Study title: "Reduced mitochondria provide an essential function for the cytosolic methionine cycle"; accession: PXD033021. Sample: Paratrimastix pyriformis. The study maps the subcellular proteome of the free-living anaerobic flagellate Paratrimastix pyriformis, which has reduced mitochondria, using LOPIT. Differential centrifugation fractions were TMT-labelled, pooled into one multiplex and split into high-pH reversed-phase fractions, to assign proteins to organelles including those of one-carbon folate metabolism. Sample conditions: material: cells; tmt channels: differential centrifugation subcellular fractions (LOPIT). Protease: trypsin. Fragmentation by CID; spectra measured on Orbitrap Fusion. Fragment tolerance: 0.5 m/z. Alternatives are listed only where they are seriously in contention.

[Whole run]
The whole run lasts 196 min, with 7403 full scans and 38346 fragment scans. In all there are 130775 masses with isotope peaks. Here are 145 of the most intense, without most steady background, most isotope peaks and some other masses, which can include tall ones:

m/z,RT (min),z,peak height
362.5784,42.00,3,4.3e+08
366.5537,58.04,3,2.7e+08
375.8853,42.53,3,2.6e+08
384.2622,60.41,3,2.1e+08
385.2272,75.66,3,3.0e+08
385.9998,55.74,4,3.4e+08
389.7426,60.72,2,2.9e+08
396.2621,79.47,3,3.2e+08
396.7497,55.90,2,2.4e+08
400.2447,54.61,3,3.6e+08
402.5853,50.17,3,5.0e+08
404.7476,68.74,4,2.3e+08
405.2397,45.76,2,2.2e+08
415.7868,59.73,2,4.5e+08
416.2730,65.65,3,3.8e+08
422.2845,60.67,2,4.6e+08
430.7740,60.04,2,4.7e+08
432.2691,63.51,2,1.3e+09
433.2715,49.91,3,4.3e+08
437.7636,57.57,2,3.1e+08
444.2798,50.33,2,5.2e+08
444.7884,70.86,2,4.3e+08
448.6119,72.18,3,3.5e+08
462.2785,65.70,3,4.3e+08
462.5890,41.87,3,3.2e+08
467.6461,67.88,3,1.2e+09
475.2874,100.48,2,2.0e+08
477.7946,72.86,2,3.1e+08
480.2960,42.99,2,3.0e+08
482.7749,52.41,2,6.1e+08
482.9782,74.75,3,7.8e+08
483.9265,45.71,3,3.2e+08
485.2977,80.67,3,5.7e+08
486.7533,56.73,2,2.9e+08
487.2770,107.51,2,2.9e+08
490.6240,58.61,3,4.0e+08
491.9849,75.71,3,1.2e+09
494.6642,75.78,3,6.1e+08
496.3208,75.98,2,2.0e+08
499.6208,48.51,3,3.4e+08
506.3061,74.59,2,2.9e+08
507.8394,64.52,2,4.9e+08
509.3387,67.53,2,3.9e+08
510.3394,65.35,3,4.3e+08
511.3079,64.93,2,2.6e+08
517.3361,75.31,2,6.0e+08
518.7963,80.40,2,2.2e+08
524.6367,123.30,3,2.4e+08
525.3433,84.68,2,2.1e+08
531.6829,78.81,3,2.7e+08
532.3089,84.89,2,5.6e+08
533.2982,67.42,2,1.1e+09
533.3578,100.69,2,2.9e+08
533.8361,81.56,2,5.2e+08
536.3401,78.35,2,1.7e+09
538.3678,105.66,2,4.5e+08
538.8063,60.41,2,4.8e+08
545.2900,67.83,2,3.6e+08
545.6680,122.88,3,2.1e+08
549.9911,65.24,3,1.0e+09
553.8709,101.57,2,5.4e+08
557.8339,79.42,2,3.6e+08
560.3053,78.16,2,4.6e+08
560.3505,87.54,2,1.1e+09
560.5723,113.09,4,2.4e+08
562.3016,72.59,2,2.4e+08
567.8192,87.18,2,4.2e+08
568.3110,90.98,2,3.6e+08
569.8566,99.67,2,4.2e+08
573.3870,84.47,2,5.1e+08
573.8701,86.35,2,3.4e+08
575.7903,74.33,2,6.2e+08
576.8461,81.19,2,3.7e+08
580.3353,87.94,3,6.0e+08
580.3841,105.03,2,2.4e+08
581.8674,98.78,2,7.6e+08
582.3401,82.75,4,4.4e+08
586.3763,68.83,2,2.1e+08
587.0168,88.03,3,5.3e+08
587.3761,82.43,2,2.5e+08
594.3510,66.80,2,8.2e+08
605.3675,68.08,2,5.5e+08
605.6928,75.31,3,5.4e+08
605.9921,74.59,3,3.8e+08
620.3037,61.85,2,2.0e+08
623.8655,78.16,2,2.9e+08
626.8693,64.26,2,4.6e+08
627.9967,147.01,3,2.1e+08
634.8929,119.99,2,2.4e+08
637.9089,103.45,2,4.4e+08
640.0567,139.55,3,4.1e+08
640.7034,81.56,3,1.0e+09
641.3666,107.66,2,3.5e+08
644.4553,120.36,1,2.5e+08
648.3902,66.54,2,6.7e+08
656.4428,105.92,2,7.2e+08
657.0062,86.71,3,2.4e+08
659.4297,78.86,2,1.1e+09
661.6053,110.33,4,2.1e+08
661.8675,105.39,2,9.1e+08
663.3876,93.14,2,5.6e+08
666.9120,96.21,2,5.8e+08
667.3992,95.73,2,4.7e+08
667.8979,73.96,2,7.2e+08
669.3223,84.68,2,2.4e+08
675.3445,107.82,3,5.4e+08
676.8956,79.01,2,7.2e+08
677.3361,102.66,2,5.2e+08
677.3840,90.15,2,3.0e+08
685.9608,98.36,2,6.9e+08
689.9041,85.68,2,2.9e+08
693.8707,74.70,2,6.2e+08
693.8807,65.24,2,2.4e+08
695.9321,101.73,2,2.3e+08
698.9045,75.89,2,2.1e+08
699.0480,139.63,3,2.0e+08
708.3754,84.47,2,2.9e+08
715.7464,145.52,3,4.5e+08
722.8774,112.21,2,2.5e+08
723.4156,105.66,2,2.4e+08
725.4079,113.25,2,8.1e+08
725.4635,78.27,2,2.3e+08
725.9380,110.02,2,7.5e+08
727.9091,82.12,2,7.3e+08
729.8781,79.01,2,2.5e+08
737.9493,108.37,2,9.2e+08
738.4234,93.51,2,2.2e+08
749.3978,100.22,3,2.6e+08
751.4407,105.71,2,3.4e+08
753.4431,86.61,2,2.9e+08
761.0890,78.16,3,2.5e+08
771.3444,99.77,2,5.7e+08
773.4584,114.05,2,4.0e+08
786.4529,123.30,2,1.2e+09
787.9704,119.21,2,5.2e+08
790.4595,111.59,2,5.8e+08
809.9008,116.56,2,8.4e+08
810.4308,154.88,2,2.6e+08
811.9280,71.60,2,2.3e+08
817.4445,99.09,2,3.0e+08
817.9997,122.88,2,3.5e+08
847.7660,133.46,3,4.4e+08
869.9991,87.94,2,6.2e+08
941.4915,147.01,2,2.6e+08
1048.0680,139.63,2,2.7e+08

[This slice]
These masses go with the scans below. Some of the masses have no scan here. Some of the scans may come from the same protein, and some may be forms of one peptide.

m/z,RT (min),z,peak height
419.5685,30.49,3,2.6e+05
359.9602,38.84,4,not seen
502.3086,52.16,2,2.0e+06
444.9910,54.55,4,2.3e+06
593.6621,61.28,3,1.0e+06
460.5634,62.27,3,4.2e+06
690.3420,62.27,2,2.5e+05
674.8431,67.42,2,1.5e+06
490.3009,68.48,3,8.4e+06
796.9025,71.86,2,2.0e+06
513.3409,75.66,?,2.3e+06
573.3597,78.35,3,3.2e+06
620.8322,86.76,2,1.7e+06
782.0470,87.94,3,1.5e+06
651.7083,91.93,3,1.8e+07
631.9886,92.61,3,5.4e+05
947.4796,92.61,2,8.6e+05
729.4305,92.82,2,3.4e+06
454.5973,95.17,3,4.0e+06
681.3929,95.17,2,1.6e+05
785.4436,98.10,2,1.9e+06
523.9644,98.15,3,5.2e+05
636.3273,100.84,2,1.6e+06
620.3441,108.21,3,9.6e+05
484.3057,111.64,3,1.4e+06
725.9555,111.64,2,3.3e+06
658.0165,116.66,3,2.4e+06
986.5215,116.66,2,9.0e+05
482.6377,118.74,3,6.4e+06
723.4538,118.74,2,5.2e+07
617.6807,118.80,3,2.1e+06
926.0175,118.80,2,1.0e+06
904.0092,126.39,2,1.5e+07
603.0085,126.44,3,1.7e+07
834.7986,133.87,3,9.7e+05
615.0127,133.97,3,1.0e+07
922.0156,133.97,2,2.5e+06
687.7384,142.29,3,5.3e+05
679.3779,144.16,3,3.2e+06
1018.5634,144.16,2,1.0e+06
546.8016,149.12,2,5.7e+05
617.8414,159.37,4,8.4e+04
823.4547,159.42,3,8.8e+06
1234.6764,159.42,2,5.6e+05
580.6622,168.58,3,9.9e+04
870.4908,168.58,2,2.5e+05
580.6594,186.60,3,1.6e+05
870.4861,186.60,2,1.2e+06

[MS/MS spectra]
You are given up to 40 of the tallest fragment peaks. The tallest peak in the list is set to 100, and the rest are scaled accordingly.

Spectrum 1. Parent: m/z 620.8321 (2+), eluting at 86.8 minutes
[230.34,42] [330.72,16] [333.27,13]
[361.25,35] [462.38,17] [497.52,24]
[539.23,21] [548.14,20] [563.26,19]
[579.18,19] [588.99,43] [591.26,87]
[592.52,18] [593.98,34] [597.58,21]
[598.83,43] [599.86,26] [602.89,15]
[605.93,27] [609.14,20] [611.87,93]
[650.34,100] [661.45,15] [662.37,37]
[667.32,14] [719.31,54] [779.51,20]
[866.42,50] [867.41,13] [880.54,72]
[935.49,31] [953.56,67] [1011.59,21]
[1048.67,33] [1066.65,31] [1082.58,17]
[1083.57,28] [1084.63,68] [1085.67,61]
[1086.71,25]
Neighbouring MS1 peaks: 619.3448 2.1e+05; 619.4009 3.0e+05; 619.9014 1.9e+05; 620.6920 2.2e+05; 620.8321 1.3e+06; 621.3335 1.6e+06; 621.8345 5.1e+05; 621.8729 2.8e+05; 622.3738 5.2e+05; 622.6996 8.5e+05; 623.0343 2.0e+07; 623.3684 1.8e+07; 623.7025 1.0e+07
Proposed peptide: (tmt)-MTEAGFSIR, secure, 99%
Peak identities: a1+ (333.27); b1+ (361.25); b2+ (462.38); a3+ (563.26); y5+ (579.18); b3+ (591.26); prec-H2O++ (611.87); y6+ (650.34); b4+ (662.37); b5+ (719.31); y7+ (779.51); b6+ (866.42); b6+ iso1 (867.41); y8+ (880.54); b7-H2O+ (935.49); b7+ (953.56); b8+ (1066.65)

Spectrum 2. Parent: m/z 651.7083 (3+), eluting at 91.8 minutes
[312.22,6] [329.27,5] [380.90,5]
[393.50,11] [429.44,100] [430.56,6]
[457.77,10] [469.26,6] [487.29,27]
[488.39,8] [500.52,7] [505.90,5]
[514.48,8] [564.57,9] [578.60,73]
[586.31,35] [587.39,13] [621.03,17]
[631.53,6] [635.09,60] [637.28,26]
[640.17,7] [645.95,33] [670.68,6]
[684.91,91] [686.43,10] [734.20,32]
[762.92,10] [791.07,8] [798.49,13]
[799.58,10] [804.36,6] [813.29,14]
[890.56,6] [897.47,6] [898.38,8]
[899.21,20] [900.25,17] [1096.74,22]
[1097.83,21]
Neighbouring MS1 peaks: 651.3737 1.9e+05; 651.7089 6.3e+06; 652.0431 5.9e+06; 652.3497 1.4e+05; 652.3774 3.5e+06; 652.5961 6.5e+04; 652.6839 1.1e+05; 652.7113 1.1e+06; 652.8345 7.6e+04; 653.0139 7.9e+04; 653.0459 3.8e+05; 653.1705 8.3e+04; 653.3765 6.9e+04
Proposed peptide: (tmt)-NLREDGIQIVVGTPGR, secure, 99%
Peak identities: y3-NH3+ (312.22); y3+ (329.27); b5++ or a2+ (429.44); b6++ (457.77); y5-H2O+ (469.26); y5+ (487.29); y5+ iso1 (488.39); b7++ (514.48); b8++ (578.60); y6+ (586.31); y6+ iso1 (587.39); b9++ (635.09); prec-H2O+++ (645.95); y13++ (670.68); b11++ (734.20); b12++ (762.92); y8+ (798.49); b13++ (813.29); b6-NH3+ (897.47); y11+ (1096.74)

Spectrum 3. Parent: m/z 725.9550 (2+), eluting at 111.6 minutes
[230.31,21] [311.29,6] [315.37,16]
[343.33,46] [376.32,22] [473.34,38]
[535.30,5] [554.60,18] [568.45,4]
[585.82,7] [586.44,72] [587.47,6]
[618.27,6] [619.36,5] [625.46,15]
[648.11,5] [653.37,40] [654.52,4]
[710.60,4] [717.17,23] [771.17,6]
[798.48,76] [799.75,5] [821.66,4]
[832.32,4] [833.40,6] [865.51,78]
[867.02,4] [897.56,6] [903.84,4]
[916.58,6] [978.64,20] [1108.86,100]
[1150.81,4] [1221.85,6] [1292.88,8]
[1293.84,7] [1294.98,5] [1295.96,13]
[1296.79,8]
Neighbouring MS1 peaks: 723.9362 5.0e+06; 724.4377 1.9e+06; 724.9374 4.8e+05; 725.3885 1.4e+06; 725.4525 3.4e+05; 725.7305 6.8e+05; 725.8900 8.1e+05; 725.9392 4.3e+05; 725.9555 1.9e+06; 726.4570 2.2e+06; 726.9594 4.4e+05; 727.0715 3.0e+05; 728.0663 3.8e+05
Proposed peptide: (tmt)-LPNVPDLPK(tmt), secure, 99%
Peak identities: a1+ (315.37); b1+ (343.33); y1+ (376.32); y2+ (473.34); y8++ or b3+ (554.60); y3-H2O+ (568.45); y3+ (586.44); y3+ iso1 (587.47); a4+ (625.46); b4+ (653.37); b4+ iso1 (654.52); prec-H2O++ (717.17); y5+ (798.48); b6+ (865.51); y6+ (897.56); b7+ (978.64); y8+ (1108.86)

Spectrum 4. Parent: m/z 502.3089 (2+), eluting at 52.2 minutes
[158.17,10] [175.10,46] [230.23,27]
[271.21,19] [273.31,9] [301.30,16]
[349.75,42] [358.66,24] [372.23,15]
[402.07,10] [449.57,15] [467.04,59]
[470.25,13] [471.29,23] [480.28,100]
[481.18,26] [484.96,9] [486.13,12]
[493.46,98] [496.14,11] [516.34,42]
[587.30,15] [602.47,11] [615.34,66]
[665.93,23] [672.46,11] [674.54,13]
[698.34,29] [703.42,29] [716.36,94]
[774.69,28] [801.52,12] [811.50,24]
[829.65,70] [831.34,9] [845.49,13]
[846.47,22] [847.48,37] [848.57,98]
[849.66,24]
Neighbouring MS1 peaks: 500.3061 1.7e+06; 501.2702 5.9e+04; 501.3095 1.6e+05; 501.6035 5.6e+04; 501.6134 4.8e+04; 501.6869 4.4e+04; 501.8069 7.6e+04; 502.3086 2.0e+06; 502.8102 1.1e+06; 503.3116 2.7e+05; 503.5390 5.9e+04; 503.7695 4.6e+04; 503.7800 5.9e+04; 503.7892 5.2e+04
Proposed peptide: (tmt)-ATNVTLR, probable, 95%
Peak identities: y1-NH3+ (158.17); y1+ (175.10); y2-NH3+ (271.21); a1+ (273.31); b1+ (301.30); y3-NH3+ (372.23); y4-NH3+ (471.29); prec-H2O++ (493.46); b3+ (516.34); y5+ (602.47); b4+ (615.34); b5-H2O+ (698.34); y6+ (703.42); b5+ (716.36); a6+ (801.52); b6-H2O+ (811.50); b6+ (829.65)

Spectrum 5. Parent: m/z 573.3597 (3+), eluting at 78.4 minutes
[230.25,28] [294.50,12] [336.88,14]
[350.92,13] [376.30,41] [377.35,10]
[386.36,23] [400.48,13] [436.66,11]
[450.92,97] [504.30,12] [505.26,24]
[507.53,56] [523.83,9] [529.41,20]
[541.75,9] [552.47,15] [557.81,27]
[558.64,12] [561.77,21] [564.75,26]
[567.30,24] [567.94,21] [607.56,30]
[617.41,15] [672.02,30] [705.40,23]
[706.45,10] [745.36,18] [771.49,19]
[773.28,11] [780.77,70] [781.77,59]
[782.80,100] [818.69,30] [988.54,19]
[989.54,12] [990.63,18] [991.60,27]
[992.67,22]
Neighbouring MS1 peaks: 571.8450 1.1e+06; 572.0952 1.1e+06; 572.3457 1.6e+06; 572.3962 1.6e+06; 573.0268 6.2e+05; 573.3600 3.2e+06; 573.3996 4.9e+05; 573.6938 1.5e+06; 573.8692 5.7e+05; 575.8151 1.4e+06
Proposed peptide: (tmt)-K(tmt)IAELEAEK(tmt), secure, 99%
Peak identities: b1++ (294.50); b2++ (350.92); y1+ (376.30); y1+ iso1 (377.35); b3++ (386.36); b4++ (450.92); y2+ (505.26); b5++ (507.53); b7++ (607.56); b8++ (672.02); y4+ (705.40); y4+ iso1 (706.45); b3+ (771.49)

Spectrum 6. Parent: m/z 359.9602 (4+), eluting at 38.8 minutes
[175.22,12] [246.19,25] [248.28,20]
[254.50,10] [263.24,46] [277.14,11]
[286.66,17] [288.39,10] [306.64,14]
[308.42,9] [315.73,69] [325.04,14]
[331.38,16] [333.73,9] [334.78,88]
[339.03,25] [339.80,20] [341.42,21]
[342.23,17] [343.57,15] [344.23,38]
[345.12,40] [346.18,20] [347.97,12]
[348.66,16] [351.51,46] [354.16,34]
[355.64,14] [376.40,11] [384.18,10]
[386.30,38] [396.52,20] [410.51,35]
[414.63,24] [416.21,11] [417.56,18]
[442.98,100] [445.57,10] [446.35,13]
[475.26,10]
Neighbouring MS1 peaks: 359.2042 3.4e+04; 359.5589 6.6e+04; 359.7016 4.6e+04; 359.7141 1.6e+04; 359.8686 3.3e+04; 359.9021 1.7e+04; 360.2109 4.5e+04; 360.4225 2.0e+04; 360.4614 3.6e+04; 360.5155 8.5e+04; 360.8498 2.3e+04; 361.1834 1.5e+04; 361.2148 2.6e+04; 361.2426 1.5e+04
Proposed peptide: (tmt)-EGHLRPETIR, probable, 90%
Peak identities: y1+ (175.22); y2+ (288.39); y5++ (308.42); y6++ (386.30); b2+ (416.21); y7++ (442.98)

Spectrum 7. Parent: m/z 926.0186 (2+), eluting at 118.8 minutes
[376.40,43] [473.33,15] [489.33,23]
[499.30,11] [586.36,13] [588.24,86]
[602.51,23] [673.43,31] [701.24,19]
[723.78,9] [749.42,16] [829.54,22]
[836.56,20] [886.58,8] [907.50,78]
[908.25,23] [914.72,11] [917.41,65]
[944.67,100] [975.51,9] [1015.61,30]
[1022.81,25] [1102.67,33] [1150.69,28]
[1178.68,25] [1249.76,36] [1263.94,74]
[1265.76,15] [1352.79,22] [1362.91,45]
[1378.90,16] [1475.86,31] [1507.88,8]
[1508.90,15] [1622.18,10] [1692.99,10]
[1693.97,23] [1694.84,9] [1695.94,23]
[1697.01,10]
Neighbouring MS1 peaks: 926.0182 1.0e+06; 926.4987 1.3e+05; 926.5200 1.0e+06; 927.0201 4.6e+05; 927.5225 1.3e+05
Proposed peptide: (tmt)-NEDIQDAYALIK(tmt), secure, 99%
Peak identities: y1+ (376.40); b2+ (473.33); y2+ (489.33); b3+ (588.24); y3+ (602.51); y4+ (673.43); b4+ (701.24); b5+ (829.54); y5+ (836.56); y6+ (907.50); prec-H2O++ (917.41); b6+ (944.67); b7+ (1015.61); y7+ (1022.81); y8+ (1150.69); b8+ (1178.68); b9+ (1249.76); y9+ (1263.94); b10+ (1362.91); y10+ (1378.90); b11+ (1475.86); y11+ (1507.88)

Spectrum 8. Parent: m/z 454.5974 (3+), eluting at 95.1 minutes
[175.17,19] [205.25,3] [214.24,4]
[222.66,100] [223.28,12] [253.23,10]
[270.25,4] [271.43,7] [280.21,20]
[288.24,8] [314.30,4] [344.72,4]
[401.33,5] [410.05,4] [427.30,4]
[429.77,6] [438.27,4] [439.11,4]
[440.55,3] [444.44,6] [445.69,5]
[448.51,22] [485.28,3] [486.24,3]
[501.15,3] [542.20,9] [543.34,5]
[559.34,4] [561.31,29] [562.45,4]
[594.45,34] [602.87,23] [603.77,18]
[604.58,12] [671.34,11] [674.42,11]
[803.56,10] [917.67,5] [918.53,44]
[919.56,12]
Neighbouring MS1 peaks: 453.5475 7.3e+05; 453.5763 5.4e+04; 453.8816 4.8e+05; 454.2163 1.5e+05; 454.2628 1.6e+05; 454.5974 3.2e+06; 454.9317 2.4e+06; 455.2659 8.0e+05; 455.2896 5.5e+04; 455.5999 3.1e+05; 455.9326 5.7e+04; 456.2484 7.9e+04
Proposed peptide: (tmt)-MSILEDLRR, secure, 99%
Peak identities: y1+ (175.17); y3++ (222.66); y4++ (280.21); y2-NH3+ (314.30); y5++ (344.72); y6++ (401.33); y3-NH3+ (427.30); y3+ (444.44); y4+ (559.34); b3+ (561.31); b3+ iso1 (562.45); b8++ (594.45); y5-NH3+ (671.34); b4+ (674.42); b5+ (803.56); b6+ (918.53); b6+ iso1 (919.56)

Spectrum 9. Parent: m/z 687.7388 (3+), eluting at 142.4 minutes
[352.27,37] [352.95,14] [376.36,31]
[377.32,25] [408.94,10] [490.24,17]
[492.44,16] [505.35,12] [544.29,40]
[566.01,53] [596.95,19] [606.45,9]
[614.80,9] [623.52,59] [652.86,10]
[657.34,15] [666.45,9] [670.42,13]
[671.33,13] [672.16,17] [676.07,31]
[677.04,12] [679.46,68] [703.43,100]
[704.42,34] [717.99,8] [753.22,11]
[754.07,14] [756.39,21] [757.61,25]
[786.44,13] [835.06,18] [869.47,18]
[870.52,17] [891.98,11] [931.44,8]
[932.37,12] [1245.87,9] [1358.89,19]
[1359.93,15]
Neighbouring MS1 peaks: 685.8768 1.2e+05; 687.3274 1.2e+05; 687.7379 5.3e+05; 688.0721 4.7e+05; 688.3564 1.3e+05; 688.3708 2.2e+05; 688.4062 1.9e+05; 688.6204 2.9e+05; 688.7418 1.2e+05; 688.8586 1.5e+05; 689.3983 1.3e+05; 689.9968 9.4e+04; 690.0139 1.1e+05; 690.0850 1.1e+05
Proposed peptide: (tmt)-QVSLVINFDLPTEK(tmt), secure, 99%
Peak identities: y4++ (352.27); y1+ (376.36); y5++ (408.94); b7++ (492.44); y2+ (505.35); b3+ (544.29); b8++ (566.01); y8++ (596.95); y3+ (606.45); b9++ (623.52); b4+ (657.34); y4+ (703.43); y4+ iso1 (704.42); b5+ (756.39); b6+ (869.47); y6+ (931.44); b9+ (1245.87); b10+ (1358.89); b10+ iso1 (1359.93)

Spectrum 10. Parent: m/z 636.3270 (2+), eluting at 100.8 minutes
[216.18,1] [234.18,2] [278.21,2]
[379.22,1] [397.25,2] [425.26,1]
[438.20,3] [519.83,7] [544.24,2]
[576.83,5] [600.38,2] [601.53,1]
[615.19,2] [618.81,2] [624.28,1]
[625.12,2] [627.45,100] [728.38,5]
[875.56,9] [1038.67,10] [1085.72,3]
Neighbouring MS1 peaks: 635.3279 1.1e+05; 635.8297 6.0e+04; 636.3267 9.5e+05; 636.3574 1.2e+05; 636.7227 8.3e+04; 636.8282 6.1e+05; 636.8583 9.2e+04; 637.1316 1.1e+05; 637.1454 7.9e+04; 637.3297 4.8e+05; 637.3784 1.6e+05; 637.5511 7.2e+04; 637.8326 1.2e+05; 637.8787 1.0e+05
Proposed peptide: (tmt)-EIQQFYNT, secure, 99%
Peak identities: y2-H2O+ (216.18); y2+ (234.18); y3-H2O+ (379.22); y3+ (397.25); b3+ (600.38); prec-H2O++ (627.45); b4+ (728.38); b5+ (875.56); b6+ (1038.67)

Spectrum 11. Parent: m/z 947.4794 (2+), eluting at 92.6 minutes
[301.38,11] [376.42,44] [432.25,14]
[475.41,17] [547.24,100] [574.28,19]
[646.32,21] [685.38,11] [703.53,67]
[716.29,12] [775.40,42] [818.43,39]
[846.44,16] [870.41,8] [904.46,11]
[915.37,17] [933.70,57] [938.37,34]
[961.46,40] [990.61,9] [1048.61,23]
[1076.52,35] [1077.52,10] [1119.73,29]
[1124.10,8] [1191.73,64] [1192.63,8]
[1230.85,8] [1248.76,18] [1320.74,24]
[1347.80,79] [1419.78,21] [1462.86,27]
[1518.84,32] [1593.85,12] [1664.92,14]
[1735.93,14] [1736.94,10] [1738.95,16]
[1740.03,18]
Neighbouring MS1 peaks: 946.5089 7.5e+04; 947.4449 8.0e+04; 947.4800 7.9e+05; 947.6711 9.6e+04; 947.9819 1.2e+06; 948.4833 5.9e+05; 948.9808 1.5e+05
Proposed peptide: (tmt)-AMDVEADDDEVVK(tmt), secure, 99%
Peak identities: b1+ (301.38); y1+ (376.42); b2+ (432.25); y2+ (475.41); b3+ (547.24); y3+ (574.28); b4+ (646.32); y4-H2O+ (685.38); y4+ (703.53); b5+ (775.40); y5+ (818.43); b6+ (846.44); y6+ (933.70); prec-H2O++ (938.37); b7+ (961.46); y7+ (1048.61); b8+ (1076.52); b8+ iso1 (1077.52); y8+ (1119.73); b9+ (1191.73); b9+ iso1 (1192.63); y9+ (1248.76); b10+ (1320.74); y10+ (1347.80); b11+ (1419.78); y11+ (1462.86); b12+ (1518.84); y12+ (1593.85)

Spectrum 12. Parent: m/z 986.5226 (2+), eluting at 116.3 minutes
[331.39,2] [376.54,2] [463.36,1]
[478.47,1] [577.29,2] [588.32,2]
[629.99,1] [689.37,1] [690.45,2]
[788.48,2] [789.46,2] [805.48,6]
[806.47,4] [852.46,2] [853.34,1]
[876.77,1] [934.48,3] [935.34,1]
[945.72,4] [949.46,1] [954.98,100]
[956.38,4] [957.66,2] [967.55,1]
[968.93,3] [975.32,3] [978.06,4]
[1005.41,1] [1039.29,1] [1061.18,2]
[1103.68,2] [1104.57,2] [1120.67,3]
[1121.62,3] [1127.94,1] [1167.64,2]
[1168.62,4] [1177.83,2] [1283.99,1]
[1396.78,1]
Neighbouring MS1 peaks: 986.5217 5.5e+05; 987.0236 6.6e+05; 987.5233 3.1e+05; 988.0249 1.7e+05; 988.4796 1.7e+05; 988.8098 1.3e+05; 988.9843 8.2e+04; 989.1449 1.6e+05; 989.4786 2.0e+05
Proposed peptide: (tmt)-TFVLDEADEM(ox)LSK(tmt), secure, 99%
Peak identities: y2+ (463.36); b3+ (577.29); b4+ (690.45); b5-NH3+ (788.48); b5+ (805.48); y5+ (852.46); y5+ iso1 (853.34); b6+ (934.48); b6+ iso1 (935.34); y6-H2O+ (949.46); b8+ (1120.67); y8+ (1167.64)

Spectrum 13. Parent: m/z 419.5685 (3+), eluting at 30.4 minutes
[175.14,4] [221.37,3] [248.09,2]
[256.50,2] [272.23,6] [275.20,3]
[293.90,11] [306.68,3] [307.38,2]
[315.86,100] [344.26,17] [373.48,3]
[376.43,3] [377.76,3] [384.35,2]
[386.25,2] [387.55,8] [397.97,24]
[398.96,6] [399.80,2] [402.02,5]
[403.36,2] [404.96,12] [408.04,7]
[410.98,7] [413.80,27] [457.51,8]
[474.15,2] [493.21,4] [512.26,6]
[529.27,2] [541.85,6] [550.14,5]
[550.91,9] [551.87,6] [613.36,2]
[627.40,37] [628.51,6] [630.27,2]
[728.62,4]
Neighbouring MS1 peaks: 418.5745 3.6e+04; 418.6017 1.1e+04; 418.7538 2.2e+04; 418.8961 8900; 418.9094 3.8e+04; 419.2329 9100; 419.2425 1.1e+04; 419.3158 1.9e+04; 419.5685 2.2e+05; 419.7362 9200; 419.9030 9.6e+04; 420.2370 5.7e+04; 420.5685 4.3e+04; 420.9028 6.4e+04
Proposed peptide: (tmt)-NPADTTRPR, secure, 99%
Peak identities: y1+ (175.14); y2+ (272.23); y5++ (315.86); b1+ (344.26); prec-H2O+++ (413.80); y4+ (529.27); b8++ (541.85); b4+ (627.40); b4+ iso1 (628.51)

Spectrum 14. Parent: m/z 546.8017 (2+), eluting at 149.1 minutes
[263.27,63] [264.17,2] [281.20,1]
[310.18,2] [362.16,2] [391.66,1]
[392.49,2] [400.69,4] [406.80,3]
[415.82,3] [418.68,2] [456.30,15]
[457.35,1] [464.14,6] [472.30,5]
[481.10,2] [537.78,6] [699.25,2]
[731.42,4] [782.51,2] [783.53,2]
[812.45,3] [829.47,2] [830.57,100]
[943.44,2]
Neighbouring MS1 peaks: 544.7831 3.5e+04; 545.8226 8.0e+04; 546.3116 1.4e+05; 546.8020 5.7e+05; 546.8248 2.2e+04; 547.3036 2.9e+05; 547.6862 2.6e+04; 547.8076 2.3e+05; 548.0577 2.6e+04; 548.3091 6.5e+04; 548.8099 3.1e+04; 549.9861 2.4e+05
Proposed peptide: unidentified

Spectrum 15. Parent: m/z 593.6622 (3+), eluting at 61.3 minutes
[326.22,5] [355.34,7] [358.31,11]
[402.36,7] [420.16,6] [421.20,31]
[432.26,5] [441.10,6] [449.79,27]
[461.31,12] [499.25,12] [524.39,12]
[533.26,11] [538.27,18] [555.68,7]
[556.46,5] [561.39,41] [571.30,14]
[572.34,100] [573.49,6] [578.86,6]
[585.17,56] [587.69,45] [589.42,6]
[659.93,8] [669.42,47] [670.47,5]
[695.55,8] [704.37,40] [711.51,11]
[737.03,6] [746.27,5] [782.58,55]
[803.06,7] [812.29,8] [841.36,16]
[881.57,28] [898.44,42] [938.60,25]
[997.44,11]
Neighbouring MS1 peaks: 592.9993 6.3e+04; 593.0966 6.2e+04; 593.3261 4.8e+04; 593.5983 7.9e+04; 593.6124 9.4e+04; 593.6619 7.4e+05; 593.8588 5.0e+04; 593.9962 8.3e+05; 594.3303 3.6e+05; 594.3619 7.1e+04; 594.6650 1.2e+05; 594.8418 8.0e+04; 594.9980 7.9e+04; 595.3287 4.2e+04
Proposed peptide: (tmt)-QPTLLVGHDQATNR, secure, 99%
Peak identities: b1+ (358.31); y7++ (421.20); y8++ (449.79); y4+ (461.31); y9++ (499.25); b8++ or b3-H2O+ (538.27); y10++ (555.68); y5-H2O+ (571.30); y5-NH3+ (572.34); y5-NH3+ iso1 (573.49); prec-H2O+++ (587.69); y5+ (589.42); b10++ (659.93); b4+ (669.42); b4+ iso1 (670.47); b11++ (695.55); y6+ (704.37); y13++ (711.51); b12-H2O++ (737.03); b5+ (782.58); b13++ (803.06); y7+ (841.36); b6+ (881.57); y8+ (898.44); b7+ (938.60); y9+ (997.44)

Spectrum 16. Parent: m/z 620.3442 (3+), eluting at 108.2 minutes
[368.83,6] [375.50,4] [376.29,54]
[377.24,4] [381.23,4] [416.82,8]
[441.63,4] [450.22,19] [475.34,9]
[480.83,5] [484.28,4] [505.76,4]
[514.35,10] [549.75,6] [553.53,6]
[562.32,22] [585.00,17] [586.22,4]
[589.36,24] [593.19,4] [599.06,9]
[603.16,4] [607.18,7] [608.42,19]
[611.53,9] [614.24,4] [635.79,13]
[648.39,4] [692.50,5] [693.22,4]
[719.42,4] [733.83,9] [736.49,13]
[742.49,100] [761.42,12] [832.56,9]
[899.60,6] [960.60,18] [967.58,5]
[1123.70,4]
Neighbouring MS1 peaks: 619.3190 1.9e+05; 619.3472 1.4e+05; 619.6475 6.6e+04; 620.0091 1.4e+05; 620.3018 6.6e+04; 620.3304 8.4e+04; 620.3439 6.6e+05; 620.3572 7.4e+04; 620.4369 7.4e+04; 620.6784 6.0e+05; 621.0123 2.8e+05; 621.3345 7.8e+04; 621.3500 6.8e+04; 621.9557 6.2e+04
Proposed peptide: (tmt)-VMSTLAQYM(ox)NVK(tmt), secure, 99%
Peak identities: y4++ (368.83); y1+ (376.29); y1+ iso1 (377.24); b6++ (416.82); y5++ (450.22); y2+ (475.34); b7++ (480.83); y6++ (514.35); y7++ (549.75); b8++ (562.32); y3+ (589.36); b9++ (635.79); b4+ (648.39); y4-NH3+ (719.42); y4+ (736.49); b11++ (742.49); b5+ (761.42); b6+ (832.56); y5+ (899.60); b7+ (960.60); b8+ (1123.70)

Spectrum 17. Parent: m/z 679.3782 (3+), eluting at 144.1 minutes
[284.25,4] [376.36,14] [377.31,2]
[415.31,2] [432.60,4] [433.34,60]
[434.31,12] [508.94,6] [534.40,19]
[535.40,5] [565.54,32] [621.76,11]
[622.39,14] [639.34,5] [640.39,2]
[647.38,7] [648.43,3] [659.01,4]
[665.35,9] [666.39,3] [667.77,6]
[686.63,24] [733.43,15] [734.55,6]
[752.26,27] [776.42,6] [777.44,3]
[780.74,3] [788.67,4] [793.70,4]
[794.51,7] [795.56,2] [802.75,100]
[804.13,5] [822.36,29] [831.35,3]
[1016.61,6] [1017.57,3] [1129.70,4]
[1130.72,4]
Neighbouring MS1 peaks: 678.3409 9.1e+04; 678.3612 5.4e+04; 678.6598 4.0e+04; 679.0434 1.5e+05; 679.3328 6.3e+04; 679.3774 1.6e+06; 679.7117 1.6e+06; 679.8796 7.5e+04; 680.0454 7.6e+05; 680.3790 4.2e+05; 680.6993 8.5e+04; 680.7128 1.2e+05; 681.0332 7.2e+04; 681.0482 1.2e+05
Proposed peptide: (tmt)-LSATMPADILEMTGK(tmt), secure, 99%
Peak identities: y1+ (376.36); y1+ iso1 (377.31); y2-H2O+ (415.31); y2+ (433.34); y2+ iso1 (434.31); b8++ (508.94); y3+ (534.40); y3+ iso1 (535.40); b9++ (565.54); b10++ (621.76); y4-H2O+ (647.38); y4+ (665.35); y4+ iso1 (666.39); b11++ (686.63); b5+ (733.43); b5+ iso1 (734.55); b12++ (752.26); y5-H2O+ (776.42); y5+ (794.51); y5+ iso1 (795.56); b13++ (802.75); y13++ (804.13); b14-H2O++ or b14-NH3++ (822.36); b8+ (1016.61); b8+ iso1 (1017.57); b9+ (1129.70)

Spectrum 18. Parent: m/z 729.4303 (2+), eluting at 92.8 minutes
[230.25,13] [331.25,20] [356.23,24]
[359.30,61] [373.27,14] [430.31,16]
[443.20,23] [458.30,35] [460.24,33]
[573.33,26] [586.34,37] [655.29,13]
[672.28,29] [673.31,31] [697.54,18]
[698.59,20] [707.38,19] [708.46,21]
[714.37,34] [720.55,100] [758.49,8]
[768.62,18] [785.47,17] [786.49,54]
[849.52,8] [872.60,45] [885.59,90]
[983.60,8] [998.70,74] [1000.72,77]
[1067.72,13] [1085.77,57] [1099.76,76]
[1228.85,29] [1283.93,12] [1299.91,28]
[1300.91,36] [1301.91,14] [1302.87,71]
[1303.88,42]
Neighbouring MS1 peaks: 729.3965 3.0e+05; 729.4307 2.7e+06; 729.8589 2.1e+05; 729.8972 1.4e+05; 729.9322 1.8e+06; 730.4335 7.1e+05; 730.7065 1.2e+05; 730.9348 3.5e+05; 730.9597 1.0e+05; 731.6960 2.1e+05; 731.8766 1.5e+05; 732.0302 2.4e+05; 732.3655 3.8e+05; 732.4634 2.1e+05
Proposed peptide: (tmt)-EVQSLVLSPTR, secure, 99%
Peak identities: a1+ (331.25); y3-NH3+ (356.23); b1+ (359.30); y3+ (373.27); a2+ (430.31); y4-NH3+ (443.20); b2+ (458.30); y4+ (460.24); y5+ (573.33); b3+ (586.34); b4-H2O+ or y6-NH3+ (655.29); y6+ (672.28); b4+ (673.31); prec-H2O++ (720.55); a5+ (758.49); b5-H2O+ or y7-NH3+ (768.62); y7+ (785.47); b5+ (786.49); y8+ (872.60); b6+ (885.59); y9-NH3+ (983.60); b7+ (998.70); y9+ (1000.72); b8-H2O+ (1067.72); b8+ (1085.77); y10+ (1099.76); b10+ (1283.93)

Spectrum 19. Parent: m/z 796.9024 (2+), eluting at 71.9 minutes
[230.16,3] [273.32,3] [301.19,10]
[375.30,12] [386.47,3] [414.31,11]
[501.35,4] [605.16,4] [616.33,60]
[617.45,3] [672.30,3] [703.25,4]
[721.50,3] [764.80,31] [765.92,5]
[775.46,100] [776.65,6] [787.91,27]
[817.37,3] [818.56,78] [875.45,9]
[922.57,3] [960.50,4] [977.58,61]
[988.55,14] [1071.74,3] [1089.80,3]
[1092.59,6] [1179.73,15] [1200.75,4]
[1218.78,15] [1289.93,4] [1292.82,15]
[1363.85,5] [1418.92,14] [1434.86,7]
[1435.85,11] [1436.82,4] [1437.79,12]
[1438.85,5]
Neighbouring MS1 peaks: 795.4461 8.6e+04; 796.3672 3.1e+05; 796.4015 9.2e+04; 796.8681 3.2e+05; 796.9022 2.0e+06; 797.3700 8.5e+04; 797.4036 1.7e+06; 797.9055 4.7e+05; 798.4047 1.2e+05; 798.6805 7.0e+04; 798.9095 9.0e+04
Proposed peptide: (tmt)-ALSDSDGITEAER, secure, 99%
Peak identities: a1+ (273.32); b1+ (301.19); y3+ (375.30); a2+ (386.47); b2+ (414.31); b3+ (501.35); y5+ (605.16); b4+ (616.33); b4+ iso1 (617.45); b5+ (703.25); y7+ (775.46); y7+ iso1 (776.65); prec-H2O++ (787.91); b6+ (818.56); b7+ (875.45); y9+ (977.58); b8+ (988.55); b9-H2O+ (1071.74); b9+ (1089.80); y10+ (1092.59); y11+ (1179.73); b10-H2O+ (1200.75); b10+ (1218.78); b11+ (1289.93); y12+ (1292.82); b12+ (1418.92)

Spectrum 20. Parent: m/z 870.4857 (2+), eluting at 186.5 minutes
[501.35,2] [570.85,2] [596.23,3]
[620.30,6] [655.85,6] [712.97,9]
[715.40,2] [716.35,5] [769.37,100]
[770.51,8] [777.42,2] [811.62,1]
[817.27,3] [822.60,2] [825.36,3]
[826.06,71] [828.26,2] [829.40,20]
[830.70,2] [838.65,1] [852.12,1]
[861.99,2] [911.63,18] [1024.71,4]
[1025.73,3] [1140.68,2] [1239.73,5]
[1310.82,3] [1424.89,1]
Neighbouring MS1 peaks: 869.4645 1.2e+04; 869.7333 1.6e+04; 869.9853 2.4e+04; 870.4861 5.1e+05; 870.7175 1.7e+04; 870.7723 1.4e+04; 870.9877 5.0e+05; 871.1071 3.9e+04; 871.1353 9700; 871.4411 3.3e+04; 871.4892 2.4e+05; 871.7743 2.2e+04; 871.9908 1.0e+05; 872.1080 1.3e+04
Proposed peptide: (tmt)-EIDELPVDVANLLA, secure, 99%
Peak identities: y5+ (501.35); y7+ (715.40); b4+ (716.35); b5+ (829.40); y9+ (911.63); y10+ (1024.71); b8+ (1140.68); b9+ (1239.73); b10+ (1310.82); b11+ (1424.89)

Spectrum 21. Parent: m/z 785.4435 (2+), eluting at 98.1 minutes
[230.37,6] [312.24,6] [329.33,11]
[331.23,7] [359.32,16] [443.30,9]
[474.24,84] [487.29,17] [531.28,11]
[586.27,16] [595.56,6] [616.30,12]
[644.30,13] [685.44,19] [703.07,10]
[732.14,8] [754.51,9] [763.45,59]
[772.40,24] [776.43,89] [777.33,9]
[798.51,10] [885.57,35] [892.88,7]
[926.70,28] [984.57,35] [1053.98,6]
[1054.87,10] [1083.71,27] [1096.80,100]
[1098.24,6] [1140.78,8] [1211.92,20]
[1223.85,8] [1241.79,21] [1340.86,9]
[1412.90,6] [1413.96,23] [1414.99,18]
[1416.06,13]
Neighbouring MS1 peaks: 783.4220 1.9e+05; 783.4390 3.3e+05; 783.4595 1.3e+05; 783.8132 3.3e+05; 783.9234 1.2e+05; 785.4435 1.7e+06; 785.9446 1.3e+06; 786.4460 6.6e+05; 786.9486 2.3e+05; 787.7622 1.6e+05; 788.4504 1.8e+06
Against scan 2, this peptide measures about 383.23 Da lighter. The peaks in common include scan 2's y3+, y5+, y6+, y8+ and y11+.
Proposed peptide: (tmt)-EDGIQIVVGTPGR, secure, 99%
Peak identities: y3-NH3+ (312.24); y3+ (329.33); a1+ (331.23); b1+ (359.32); b2+ (474.24); y5+ (487.29); b3+ (531.28); y6+ (586.27); a4+ (616.30); b4+ (644.30); y7+ (685.44); b5-H2O+ (754.51); b5+ (772.40); prec-H2O++ (776.43); y8+ (798.51); b6+ (885.57); y9+ (926.70); b7+ (984.57); b8+ (1083.71); y11+ (1096.80); b9+ (1140.78); b10-H2O+ (1223.85); b10+ (1241.79)

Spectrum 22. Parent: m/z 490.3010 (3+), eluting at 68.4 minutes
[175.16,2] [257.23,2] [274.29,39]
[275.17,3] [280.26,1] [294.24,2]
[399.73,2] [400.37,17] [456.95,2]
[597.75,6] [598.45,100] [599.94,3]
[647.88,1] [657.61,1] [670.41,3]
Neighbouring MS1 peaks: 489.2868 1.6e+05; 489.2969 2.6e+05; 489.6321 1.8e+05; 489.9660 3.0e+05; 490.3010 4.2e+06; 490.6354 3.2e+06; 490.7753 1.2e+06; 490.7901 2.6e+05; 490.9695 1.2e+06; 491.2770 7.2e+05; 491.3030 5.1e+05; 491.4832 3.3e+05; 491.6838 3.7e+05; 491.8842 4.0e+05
Proposed peptide: (tmt)-K(tmt)PDLPADVR, secure, 99%
Peak identities: y1+ (175.16); y2+ (274.29); b3++ (400.37); b4++ (456.95); b7++ (598.45); y6+ (670.41)

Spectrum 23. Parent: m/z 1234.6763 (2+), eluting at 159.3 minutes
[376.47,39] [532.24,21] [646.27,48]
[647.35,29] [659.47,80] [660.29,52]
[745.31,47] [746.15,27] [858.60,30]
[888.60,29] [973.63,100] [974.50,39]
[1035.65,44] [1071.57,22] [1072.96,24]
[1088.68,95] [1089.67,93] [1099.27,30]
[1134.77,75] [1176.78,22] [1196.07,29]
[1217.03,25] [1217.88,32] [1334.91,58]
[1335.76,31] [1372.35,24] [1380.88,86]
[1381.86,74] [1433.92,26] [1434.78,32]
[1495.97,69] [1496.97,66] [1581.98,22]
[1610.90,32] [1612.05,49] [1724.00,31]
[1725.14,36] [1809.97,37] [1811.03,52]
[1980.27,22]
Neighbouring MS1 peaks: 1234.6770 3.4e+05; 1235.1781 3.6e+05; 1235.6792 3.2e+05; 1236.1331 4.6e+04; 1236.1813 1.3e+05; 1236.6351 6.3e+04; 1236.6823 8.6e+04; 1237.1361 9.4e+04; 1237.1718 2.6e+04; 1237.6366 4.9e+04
Proposed peptide: (tmt)-TSNNVIDDFVVFNDAVLK(tmt), secure, 99%
Peak identities: y1+ (376.47); b3+ (532.24); b4+ (646.27); y4+ (659.47); b5+ (745.31); b5+ iso1 (746.15); b6+ (858.60); y6+ (888.60); b7+ (973.63); b7+ iso1 (974.50); y7+ (1035.65); b8-NH3+ (1071.57); b8+ (1088.68); y8+ (1134.77); b10+ (1334.91); b10+ iso1 (1335.76); y10+ (1380.88); y10+ iso1 (1381.86); b11+ (1433.92); y11+ (1495.97); y11+ iso1 (1496.97); y12+ (1610.90); y13+ (1724.00); y13+ iso1 (1725.14); b14+ (1809.97); b16+ (1980.27)

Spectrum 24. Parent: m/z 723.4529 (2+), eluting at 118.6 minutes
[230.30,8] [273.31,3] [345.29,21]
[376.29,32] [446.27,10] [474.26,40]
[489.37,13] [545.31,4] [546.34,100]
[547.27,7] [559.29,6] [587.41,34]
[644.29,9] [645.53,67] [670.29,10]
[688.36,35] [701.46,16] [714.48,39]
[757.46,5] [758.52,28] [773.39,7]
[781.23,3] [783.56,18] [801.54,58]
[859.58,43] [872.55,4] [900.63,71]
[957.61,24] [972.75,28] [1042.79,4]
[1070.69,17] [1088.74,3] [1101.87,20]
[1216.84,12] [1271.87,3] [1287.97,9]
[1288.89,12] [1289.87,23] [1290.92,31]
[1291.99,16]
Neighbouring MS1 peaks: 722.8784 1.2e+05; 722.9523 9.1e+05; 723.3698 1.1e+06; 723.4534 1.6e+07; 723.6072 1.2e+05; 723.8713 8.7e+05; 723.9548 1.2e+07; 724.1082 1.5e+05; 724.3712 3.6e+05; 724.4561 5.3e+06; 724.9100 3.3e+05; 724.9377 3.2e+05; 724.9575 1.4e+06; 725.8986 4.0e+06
Proposed peptide: (tmt)-DELTLVGLK(tmt), secure, 99%
Peak identities: b1+ (345.29); y1+ (376.29); a2+ (446.27); b2+ (474.26); y2+ (489.37); y3+ (546.34); y3+ iso1 (547.27); a3+ (559.29); b3+ (587.41); y4+ (645.53); b4-H2O+ (670.29); b4+ (688.36); prec-H2O++ (714.48); y5+ (758.52); b5-H2O+ (783.56); b5+ (801.54); y6+ (859.58); a6+ (872.55); b6+ (900.63); b7+ (957.61); y7+ (972.75); a8+ (1042.79); b8+ (1070.69); y8+ (1101.87)

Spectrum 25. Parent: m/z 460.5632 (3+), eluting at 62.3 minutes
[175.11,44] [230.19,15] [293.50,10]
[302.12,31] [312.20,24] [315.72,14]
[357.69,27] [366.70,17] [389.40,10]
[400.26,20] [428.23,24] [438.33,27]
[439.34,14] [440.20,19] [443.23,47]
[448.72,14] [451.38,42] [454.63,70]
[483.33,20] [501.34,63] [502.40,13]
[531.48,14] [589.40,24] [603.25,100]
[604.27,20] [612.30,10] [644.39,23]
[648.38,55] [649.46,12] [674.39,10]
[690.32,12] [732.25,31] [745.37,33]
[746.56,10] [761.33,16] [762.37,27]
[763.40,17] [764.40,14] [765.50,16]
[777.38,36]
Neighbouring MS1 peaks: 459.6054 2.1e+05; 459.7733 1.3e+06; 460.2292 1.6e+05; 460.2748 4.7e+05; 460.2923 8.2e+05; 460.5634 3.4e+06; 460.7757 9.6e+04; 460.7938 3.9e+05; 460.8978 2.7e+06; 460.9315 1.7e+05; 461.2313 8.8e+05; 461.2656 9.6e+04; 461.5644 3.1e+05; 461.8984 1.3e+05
Proposed peptide: (tmt)-AVTFEC(cam)MHR, secure, 99%
Peak identities: y1+ (175.11); y4++ (302.12); y2+ (312.20); b4-H2O++ (315.72); y5++ (366.70); b5++ (389.40); b2+ (400.26); y6++ (440.20); y3+ (443.23); prec-H2O+++ (454.63); b3-H2O+ (483.33); b3+ (501.34); b3+ iso1 (502.40); y4+ or b8++ (603.25); b4+ (648.38); b4+ iso1 (649.46); y5+ (732.25); b5+ (777.38)

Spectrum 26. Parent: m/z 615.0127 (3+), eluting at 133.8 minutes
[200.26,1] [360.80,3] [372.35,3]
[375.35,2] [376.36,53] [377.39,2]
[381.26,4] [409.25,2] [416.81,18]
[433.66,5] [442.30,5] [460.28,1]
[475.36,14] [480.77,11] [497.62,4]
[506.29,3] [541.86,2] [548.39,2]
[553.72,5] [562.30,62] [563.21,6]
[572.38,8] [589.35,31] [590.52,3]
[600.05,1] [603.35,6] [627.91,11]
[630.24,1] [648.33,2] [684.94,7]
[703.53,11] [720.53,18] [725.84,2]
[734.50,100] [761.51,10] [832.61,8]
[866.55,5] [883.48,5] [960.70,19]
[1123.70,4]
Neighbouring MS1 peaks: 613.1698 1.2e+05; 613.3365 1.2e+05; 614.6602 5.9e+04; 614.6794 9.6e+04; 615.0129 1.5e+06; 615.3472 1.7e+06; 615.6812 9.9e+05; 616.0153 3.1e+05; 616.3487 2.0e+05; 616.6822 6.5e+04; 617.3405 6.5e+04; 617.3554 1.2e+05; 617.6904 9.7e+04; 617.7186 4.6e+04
Against scan 16, the neutral mass is about 15.99 Da lighter. The peaks in common include scan 16's b6++, b7+, b7++, b8+, b8++, y1+, y2+ and y3+. Moved by the same mass, divided by the ion's charge: scan 16's b9++ to 627.91, b11++ to 734.50, y4+ to 720.53, y4++ to 360.80, y5+ to 883.48.
Proposed peptide: (tmt)-VMSTLAQYMNVK(tmt), secure, 99%
Peak identities: y4++ (360.80); y1+ (376.36); y1+ iso1 (377.39); b6++ (416.81); b2+ (460.28); y2+ (475.36); b7++ (480.77); y6++ (506.29); y7++ (541.86); b8++ (562.30); y3-NH3+ (572.38); y3+ (589.35); y3+ iso1 (590.52); b9++ (627.91); b4+ (648.33); b10++ (684.94); y4-NH3+ (703.53); y4+ (720.53); b11++ (734.50); b5+ (761.51); b6+ (832.61); y5-NH3+ (866.55); y5+ (883.48); b7+ (960.70); b8+ (1123.70)

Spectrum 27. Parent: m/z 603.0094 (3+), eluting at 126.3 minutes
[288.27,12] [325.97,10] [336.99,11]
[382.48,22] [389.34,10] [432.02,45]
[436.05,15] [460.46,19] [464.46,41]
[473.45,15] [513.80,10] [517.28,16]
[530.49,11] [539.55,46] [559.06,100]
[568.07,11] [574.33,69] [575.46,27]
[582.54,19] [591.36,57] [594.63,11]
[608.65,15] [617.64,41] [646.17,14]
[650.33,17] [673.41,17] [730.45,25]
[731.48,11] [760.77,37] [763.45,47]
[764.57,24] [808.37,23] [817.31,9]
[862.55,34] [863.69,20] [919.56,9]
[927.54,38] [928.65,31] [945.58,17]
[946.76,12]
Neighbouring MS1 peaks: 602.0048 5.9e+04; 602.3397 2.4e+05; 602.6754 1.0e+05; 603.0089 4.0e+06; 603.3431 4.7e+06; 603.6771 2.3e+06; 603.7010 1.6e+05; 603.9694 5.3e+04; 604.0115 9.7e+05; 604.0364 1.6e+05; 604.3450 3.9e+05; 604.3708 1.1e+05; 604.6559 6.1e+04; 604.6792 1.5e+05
Proposed peptide: (tmt)-IFC(cam)LVGGTGVGQTIR, secure, 99%
Peak identities: y2+ (288.27); y3+ (389.34); b6++ (460.46); y10++ (473.45); y11-H2O++ (513.80); y4+ (517.28); b8-H2O++ (530.49); b8++ (539.55); b9-H2O++ (559.06); b9++ (568.07); y5+ (574.33); y5+ iso1 (575.46); b10++ (617.64); b11++ (646.17); b3+ (650.33); y6+ (673.41); y7+ (730.45); y7+ iso1 (731.48); b13++ (760.77); b4+ (763.45); b4+ iso1 (764.57); b14++ (817.31); b5+ (862.55); b5+ iso1 (863.69); b6+ (919.56); y10+ (945.58); y10+ iso1 (946.76)

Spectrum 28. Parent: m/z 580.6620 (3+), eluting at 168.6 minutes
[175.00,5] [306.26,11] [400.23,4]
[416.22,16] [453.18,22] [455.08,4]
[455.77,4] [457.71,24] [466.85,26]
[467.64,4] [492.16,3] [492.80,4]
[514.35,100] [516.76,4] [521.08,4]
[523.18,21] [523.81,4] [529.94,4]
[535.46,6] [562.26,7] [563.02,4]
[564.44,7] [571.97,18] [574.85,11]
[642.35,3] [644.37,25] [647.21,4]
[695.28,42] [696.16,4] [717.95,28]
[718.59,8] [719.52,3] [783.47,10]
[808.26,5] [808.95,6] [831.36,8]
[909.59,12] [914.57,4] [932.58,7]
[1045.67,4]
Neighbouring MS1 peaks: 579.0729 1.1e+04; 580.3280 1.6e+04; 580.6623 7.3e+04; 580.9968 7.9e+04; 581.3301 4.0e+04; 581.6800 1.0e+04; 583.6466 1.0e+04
Proposed peptide: (tmt)-NFVGAITLLEFMR, secure, 99%
Peak identities: y1+ (175.00); y2+ (306.26); b6++ (416.22); y3+ (453.18); y7++ (455.08); b7-H2O++ (457.71); b7++ (466.85); b8-H2O++ (514.35); b8++ (523.18); a3+ (562.26); prec-H2O+++ (574.85); b10++ (644.37); b4+ (647.21); y5+ (695.28); y5+ iso1 (696.16); b11++ (717.95); b12++ (783.47); y6+ (808.26); b6+ (831.36); y7+ (909.59); b7-H2O+ (914.57); b7+ (932.58); b8+ (1045.67)

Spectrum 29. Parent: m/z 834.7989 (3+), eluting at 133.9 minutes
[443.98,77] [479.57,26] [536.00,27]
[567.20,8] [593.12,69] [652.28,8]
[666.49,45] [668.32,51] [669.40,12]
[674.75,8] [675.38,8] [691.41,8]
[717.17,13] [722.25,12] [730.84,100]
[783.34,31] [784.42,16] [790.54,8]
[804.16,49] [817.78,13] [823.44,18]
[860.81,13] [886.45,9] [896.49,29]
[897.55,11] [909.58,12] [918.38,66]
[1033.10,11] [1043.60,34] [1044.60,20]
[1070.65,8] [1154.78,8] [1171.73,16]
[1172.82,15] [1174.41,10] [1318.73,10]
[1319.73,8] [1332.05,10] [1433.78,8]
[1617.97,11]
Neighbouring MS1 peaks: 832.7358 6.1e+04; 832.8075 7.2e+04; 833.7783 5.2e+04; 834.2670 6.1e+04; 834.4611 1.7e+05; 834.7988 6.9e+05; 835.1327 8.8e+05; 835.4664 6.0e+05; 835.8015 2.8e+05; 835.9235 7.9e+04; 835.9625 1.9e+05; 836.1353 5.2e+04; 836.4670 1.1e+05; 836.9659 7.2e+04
Proposed peptide: (tmt)-K(tmt)LADALNFQFLDTGATYR, secure, 99%
Peak identities: b4++ (443.98); b5++ (479.57); b6++ (536.00); y5+ (567.20); b7++ (593.12); b8++ (666.49); y6+ (668.32); y6+ iso1 (669.40); y12++ (717.17); b9++ (730.84); y7+ (783.34); y7+ iso1 (784.42); b10++ (804.16); b11++ (860.81); b4+ (886.45); y8+ (896.49); y8+ iso1 (897.55); b12++ (918.38); y9+ (1043.60); y9+ iso1 (1044.60); b6+ (1070.65); y10+ (1171.73); y11+ (1318.73); y11+ iso1 (1319.73); b8+ (1332.05)

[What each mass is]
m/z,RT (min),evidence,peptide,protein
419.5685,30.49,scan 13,(tmt)-NPADTTRPR,Vacuolar protein sorting-associated protein 13C (A0ABQ8UUH1)
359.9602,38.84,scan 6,(tmt)-EGHLRPETIR,RNA helicase (A0ABQ8UPS0)
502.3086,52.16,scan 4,(tmt)-ATNVTLR,Translation initiation factor eIF2B subunit gamma (A0ABQ8ULD3)
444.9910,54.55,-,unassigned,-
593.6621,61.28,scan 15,(tmt)-QPTLLVGHDQATNR,Translation initiation factor eIF2B subunit gamma (A0ABQ8ULD3)
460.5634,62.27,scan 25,(tmt)-AVTFEC(cam)MHR,(d)CMP kinase (A0ABQ8USD4)
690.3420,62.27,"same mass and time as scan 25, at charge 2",(tmt)-AVTFEC(cam)MHR,(d)CMP kinase (A0ABQ8USD4)
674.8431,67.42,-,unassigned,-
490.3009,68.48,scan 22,(tmt)-K(tmt)PDLPADVR,rRNA-processing protein EFG1 (A0ABQ8URK5)
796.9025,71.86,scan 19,(tmt)-ALSDSDGITEAER,Intraflagellar transport protein 56 (A0ABQ8URU3)
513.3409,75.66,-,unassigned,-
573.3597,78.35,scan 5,(tmt)-K(tmt)IAELEAEK(tmt),rRNA-processing protein EFG1 (A0ABQ8URK5)
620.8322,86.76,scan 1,(tmt)-MTEAGFSIR,Glycine C-acetyltransferase (A0ABQ8UQ35)
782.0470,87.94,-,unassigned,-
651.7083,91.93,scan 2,(tmt)-NLREDGIQIVVGTPGR,RNA helicase (A0ABQ8UPS0)
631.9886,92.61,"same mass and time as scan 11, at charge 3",(tmt)-AMDVEADDDEVVK(tmt),rRNA-processing protein EFG1 (A0ABQ8URK5)
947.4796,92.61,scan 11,(tmt)-AMDVEADDDEVVK(tmt),rRNA-processing protein EFG1 (A0ABQ8URK5)
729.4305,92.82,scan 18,(tmt)-EVQSLVLSPTR,RNA helicase (A0ABQ8UPS0)
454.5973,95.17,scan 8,(tmt)-MSILEDLRR,rRNA-processing protein EFG1 (A0ABQ8URK5)
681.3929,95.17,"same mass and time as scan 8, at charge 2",(tmt)-MSILEDLRR,rRNA-processing protein EFG1 (A0ABQ8URK5)
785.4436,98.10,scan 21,(tmt)-EDGIQIVVGTPGR,RNA helicase (A0ABQ8UPS0)
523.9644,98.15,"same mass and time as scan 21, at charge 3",(tmt)-EDGIQIVVGTPGR,RNA helicase (A0ABQ8UPS0)
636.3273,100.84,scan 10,(tmt)-EIQQFYNT,RNA helicase (A0ABQ8UPS0)
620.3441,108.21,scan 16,(tmt)-VMSTLAQYM(ox)NVK(tmt),RNA helicase (A0ABQ8UPS0)
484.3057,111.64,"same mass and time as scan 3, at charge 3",(tmt)-LPNVPDLPK(tmt),Translation initiation factor eIF2B subunit gamma (A0ABQ8ULD3)
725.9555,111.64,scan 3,(tmt)-LPNVPDLPK(tmt),Translation initiation factor eIF2B subunit gamma (A0ABQ8ULD3)
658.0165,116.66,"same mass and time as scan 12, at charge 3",(tmt)-TFVLDEADEM(ox)LSK(tmt),RNA helicase (A0ABQ8UPS0)
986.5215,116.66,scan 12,(tmt)-TFVLDEADEM(ox)LSK(tmt),RNA helicase (A0ABQ8UPS0)
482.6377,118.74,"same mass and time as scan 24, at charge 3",(tmt)-DELTLVGLK(tmt),RNA helicase (A0ABQ8UPS0)
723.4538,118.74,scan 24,(tmt)-DELTLVGLK(tmt),RNA helicase (A0ABQ8UPS0)
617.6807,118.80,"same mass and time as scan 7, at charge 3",(tmt)-NEDIQDAYALIK(tmt),Intraflagellar transport protein 56 (A0ABQ8URU3)
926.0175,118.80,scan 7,(tmt)-NEDIQDAYALIK(tmt),Intraflagellar transport protein 56 (A0ABQ8URU3)
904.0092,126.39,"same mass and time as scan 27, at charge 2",(tmt)-IFC(cam)LVGGTGVGQTIR,RNA helicase (A0ABQ8UPS0)
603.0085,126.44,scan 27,(tmt)-IFC(cam)LVGGTGVGQTIR,RNA helicase (A0ABQ8UPS0)
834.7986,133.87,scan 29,(tmt)-K(tmt)LADALNFQFLDTGATYR,(d)CMP kinase (A0ABQ8USD4)
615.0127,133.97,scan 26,(tmt)-VMSTLAQYMNVK(tmt),RNA helicase (A0ABQ8UPS0)
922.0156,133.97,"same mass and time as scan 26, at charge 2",(tmt)-VMSTLAQYMNVK(tmt),RNA helicase (A0ABQ8UPS0)
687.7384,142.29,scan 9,(tmt)-QVSLVINFDLPTEK(tmt),RNA helicase (A0ABQ8UPS0)
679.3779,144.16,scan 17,(tmt)-LSATMPADILEMTGK(tmt),RNA helicase (A0ABQ8UPS0)
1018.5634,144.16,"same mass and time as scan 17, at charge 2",(tmt)-LSATMPADILEMTGK(tmt),RNA helicase (A0ABQ8UPS0)
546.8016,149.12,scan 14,unassigned,-
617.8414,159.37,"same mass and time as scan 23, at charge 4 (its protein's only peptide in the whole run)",(tmt)-TSNNVIDDFVVFNDAVLK(tmt),Proteasomal ubiquitin receptor ADRM1 (A0ABQ8U638) (rests on one peptide)
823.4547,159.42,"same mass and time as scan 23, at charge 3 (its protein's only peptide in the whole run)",(tmt)-TSNNVIDDFVVFNDAVLK(tmt),Proteasomal ubiquitin receptor ADRM1 (A0ABQ8U638) (rests on one peptide)
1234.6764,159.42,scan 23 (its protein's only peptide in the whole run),(tmt)-TSNNVIDDFVVFNDAVLK(tmt),Proteasomal ubiquitin receptor ADRM1 (A0ABQ8U638) (rests on one peptide)
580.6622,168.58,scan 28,(tmt)-NFVGAITLLEFMR,Intraflagellar transport protein 56 (A0ABQ8URU3)
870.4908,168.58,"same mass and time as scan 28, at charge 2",(tmt)-NFVGAITLLEFMR,Intraflagellar transport protein 56 (A0ABQ8URU3)
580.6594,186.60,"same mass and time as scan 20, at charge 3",(tmt)-EIDELPVDVANLLA,RNA helicase (A0ABQ8UPS0)
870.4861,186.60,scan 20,(tmt)-EIDELPVDVANLLA,RNA helicase (A0ABQ8UPS0)

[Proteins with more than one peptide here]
- Scans 2, 6, 9, 10, 12, 16, 17, 18, 20, 21, 24, 26 and 27: 12 peptides of RNA helicase (PAPYR_2619, A0ABQ8UPS0). These scans cover residues 102-112, 121-163, 170-192, 214-228, 241-249, 342-355 and 388-409 of its 409 residues.
- Scans 3, 4 and 15: 3 peptides of Translation initiation factor eIF2B subunit gamma (PAPYR_3727, A0ABQ8ULD3). These scans cover residues 32-40, 161-174 and 185-191 of its 669 residues.
- Scans 5, 8, 11 and 22: 4 peptides of rRNA-processing protein EFG1 (PAPYR_4074, A0ABQ8URK5). These scans cover residues 13-21, 27-35, 158-166 and 300-312 of its 337 residues.
- Scans 7, 19 and 28: 3 peptides of Intraflagellar transport protein 56 (PAPYR_3056, A0ABQ8URU3). These scans cover residues 38-50, 253-265 and 306-317 of its 581 residues.
- Scans 25 and 29: 2 peptides of (d)CMP kinase (PAPYR_1204, A0ABQ8USD4). These scans cover residues 24-50 of its 233 residues.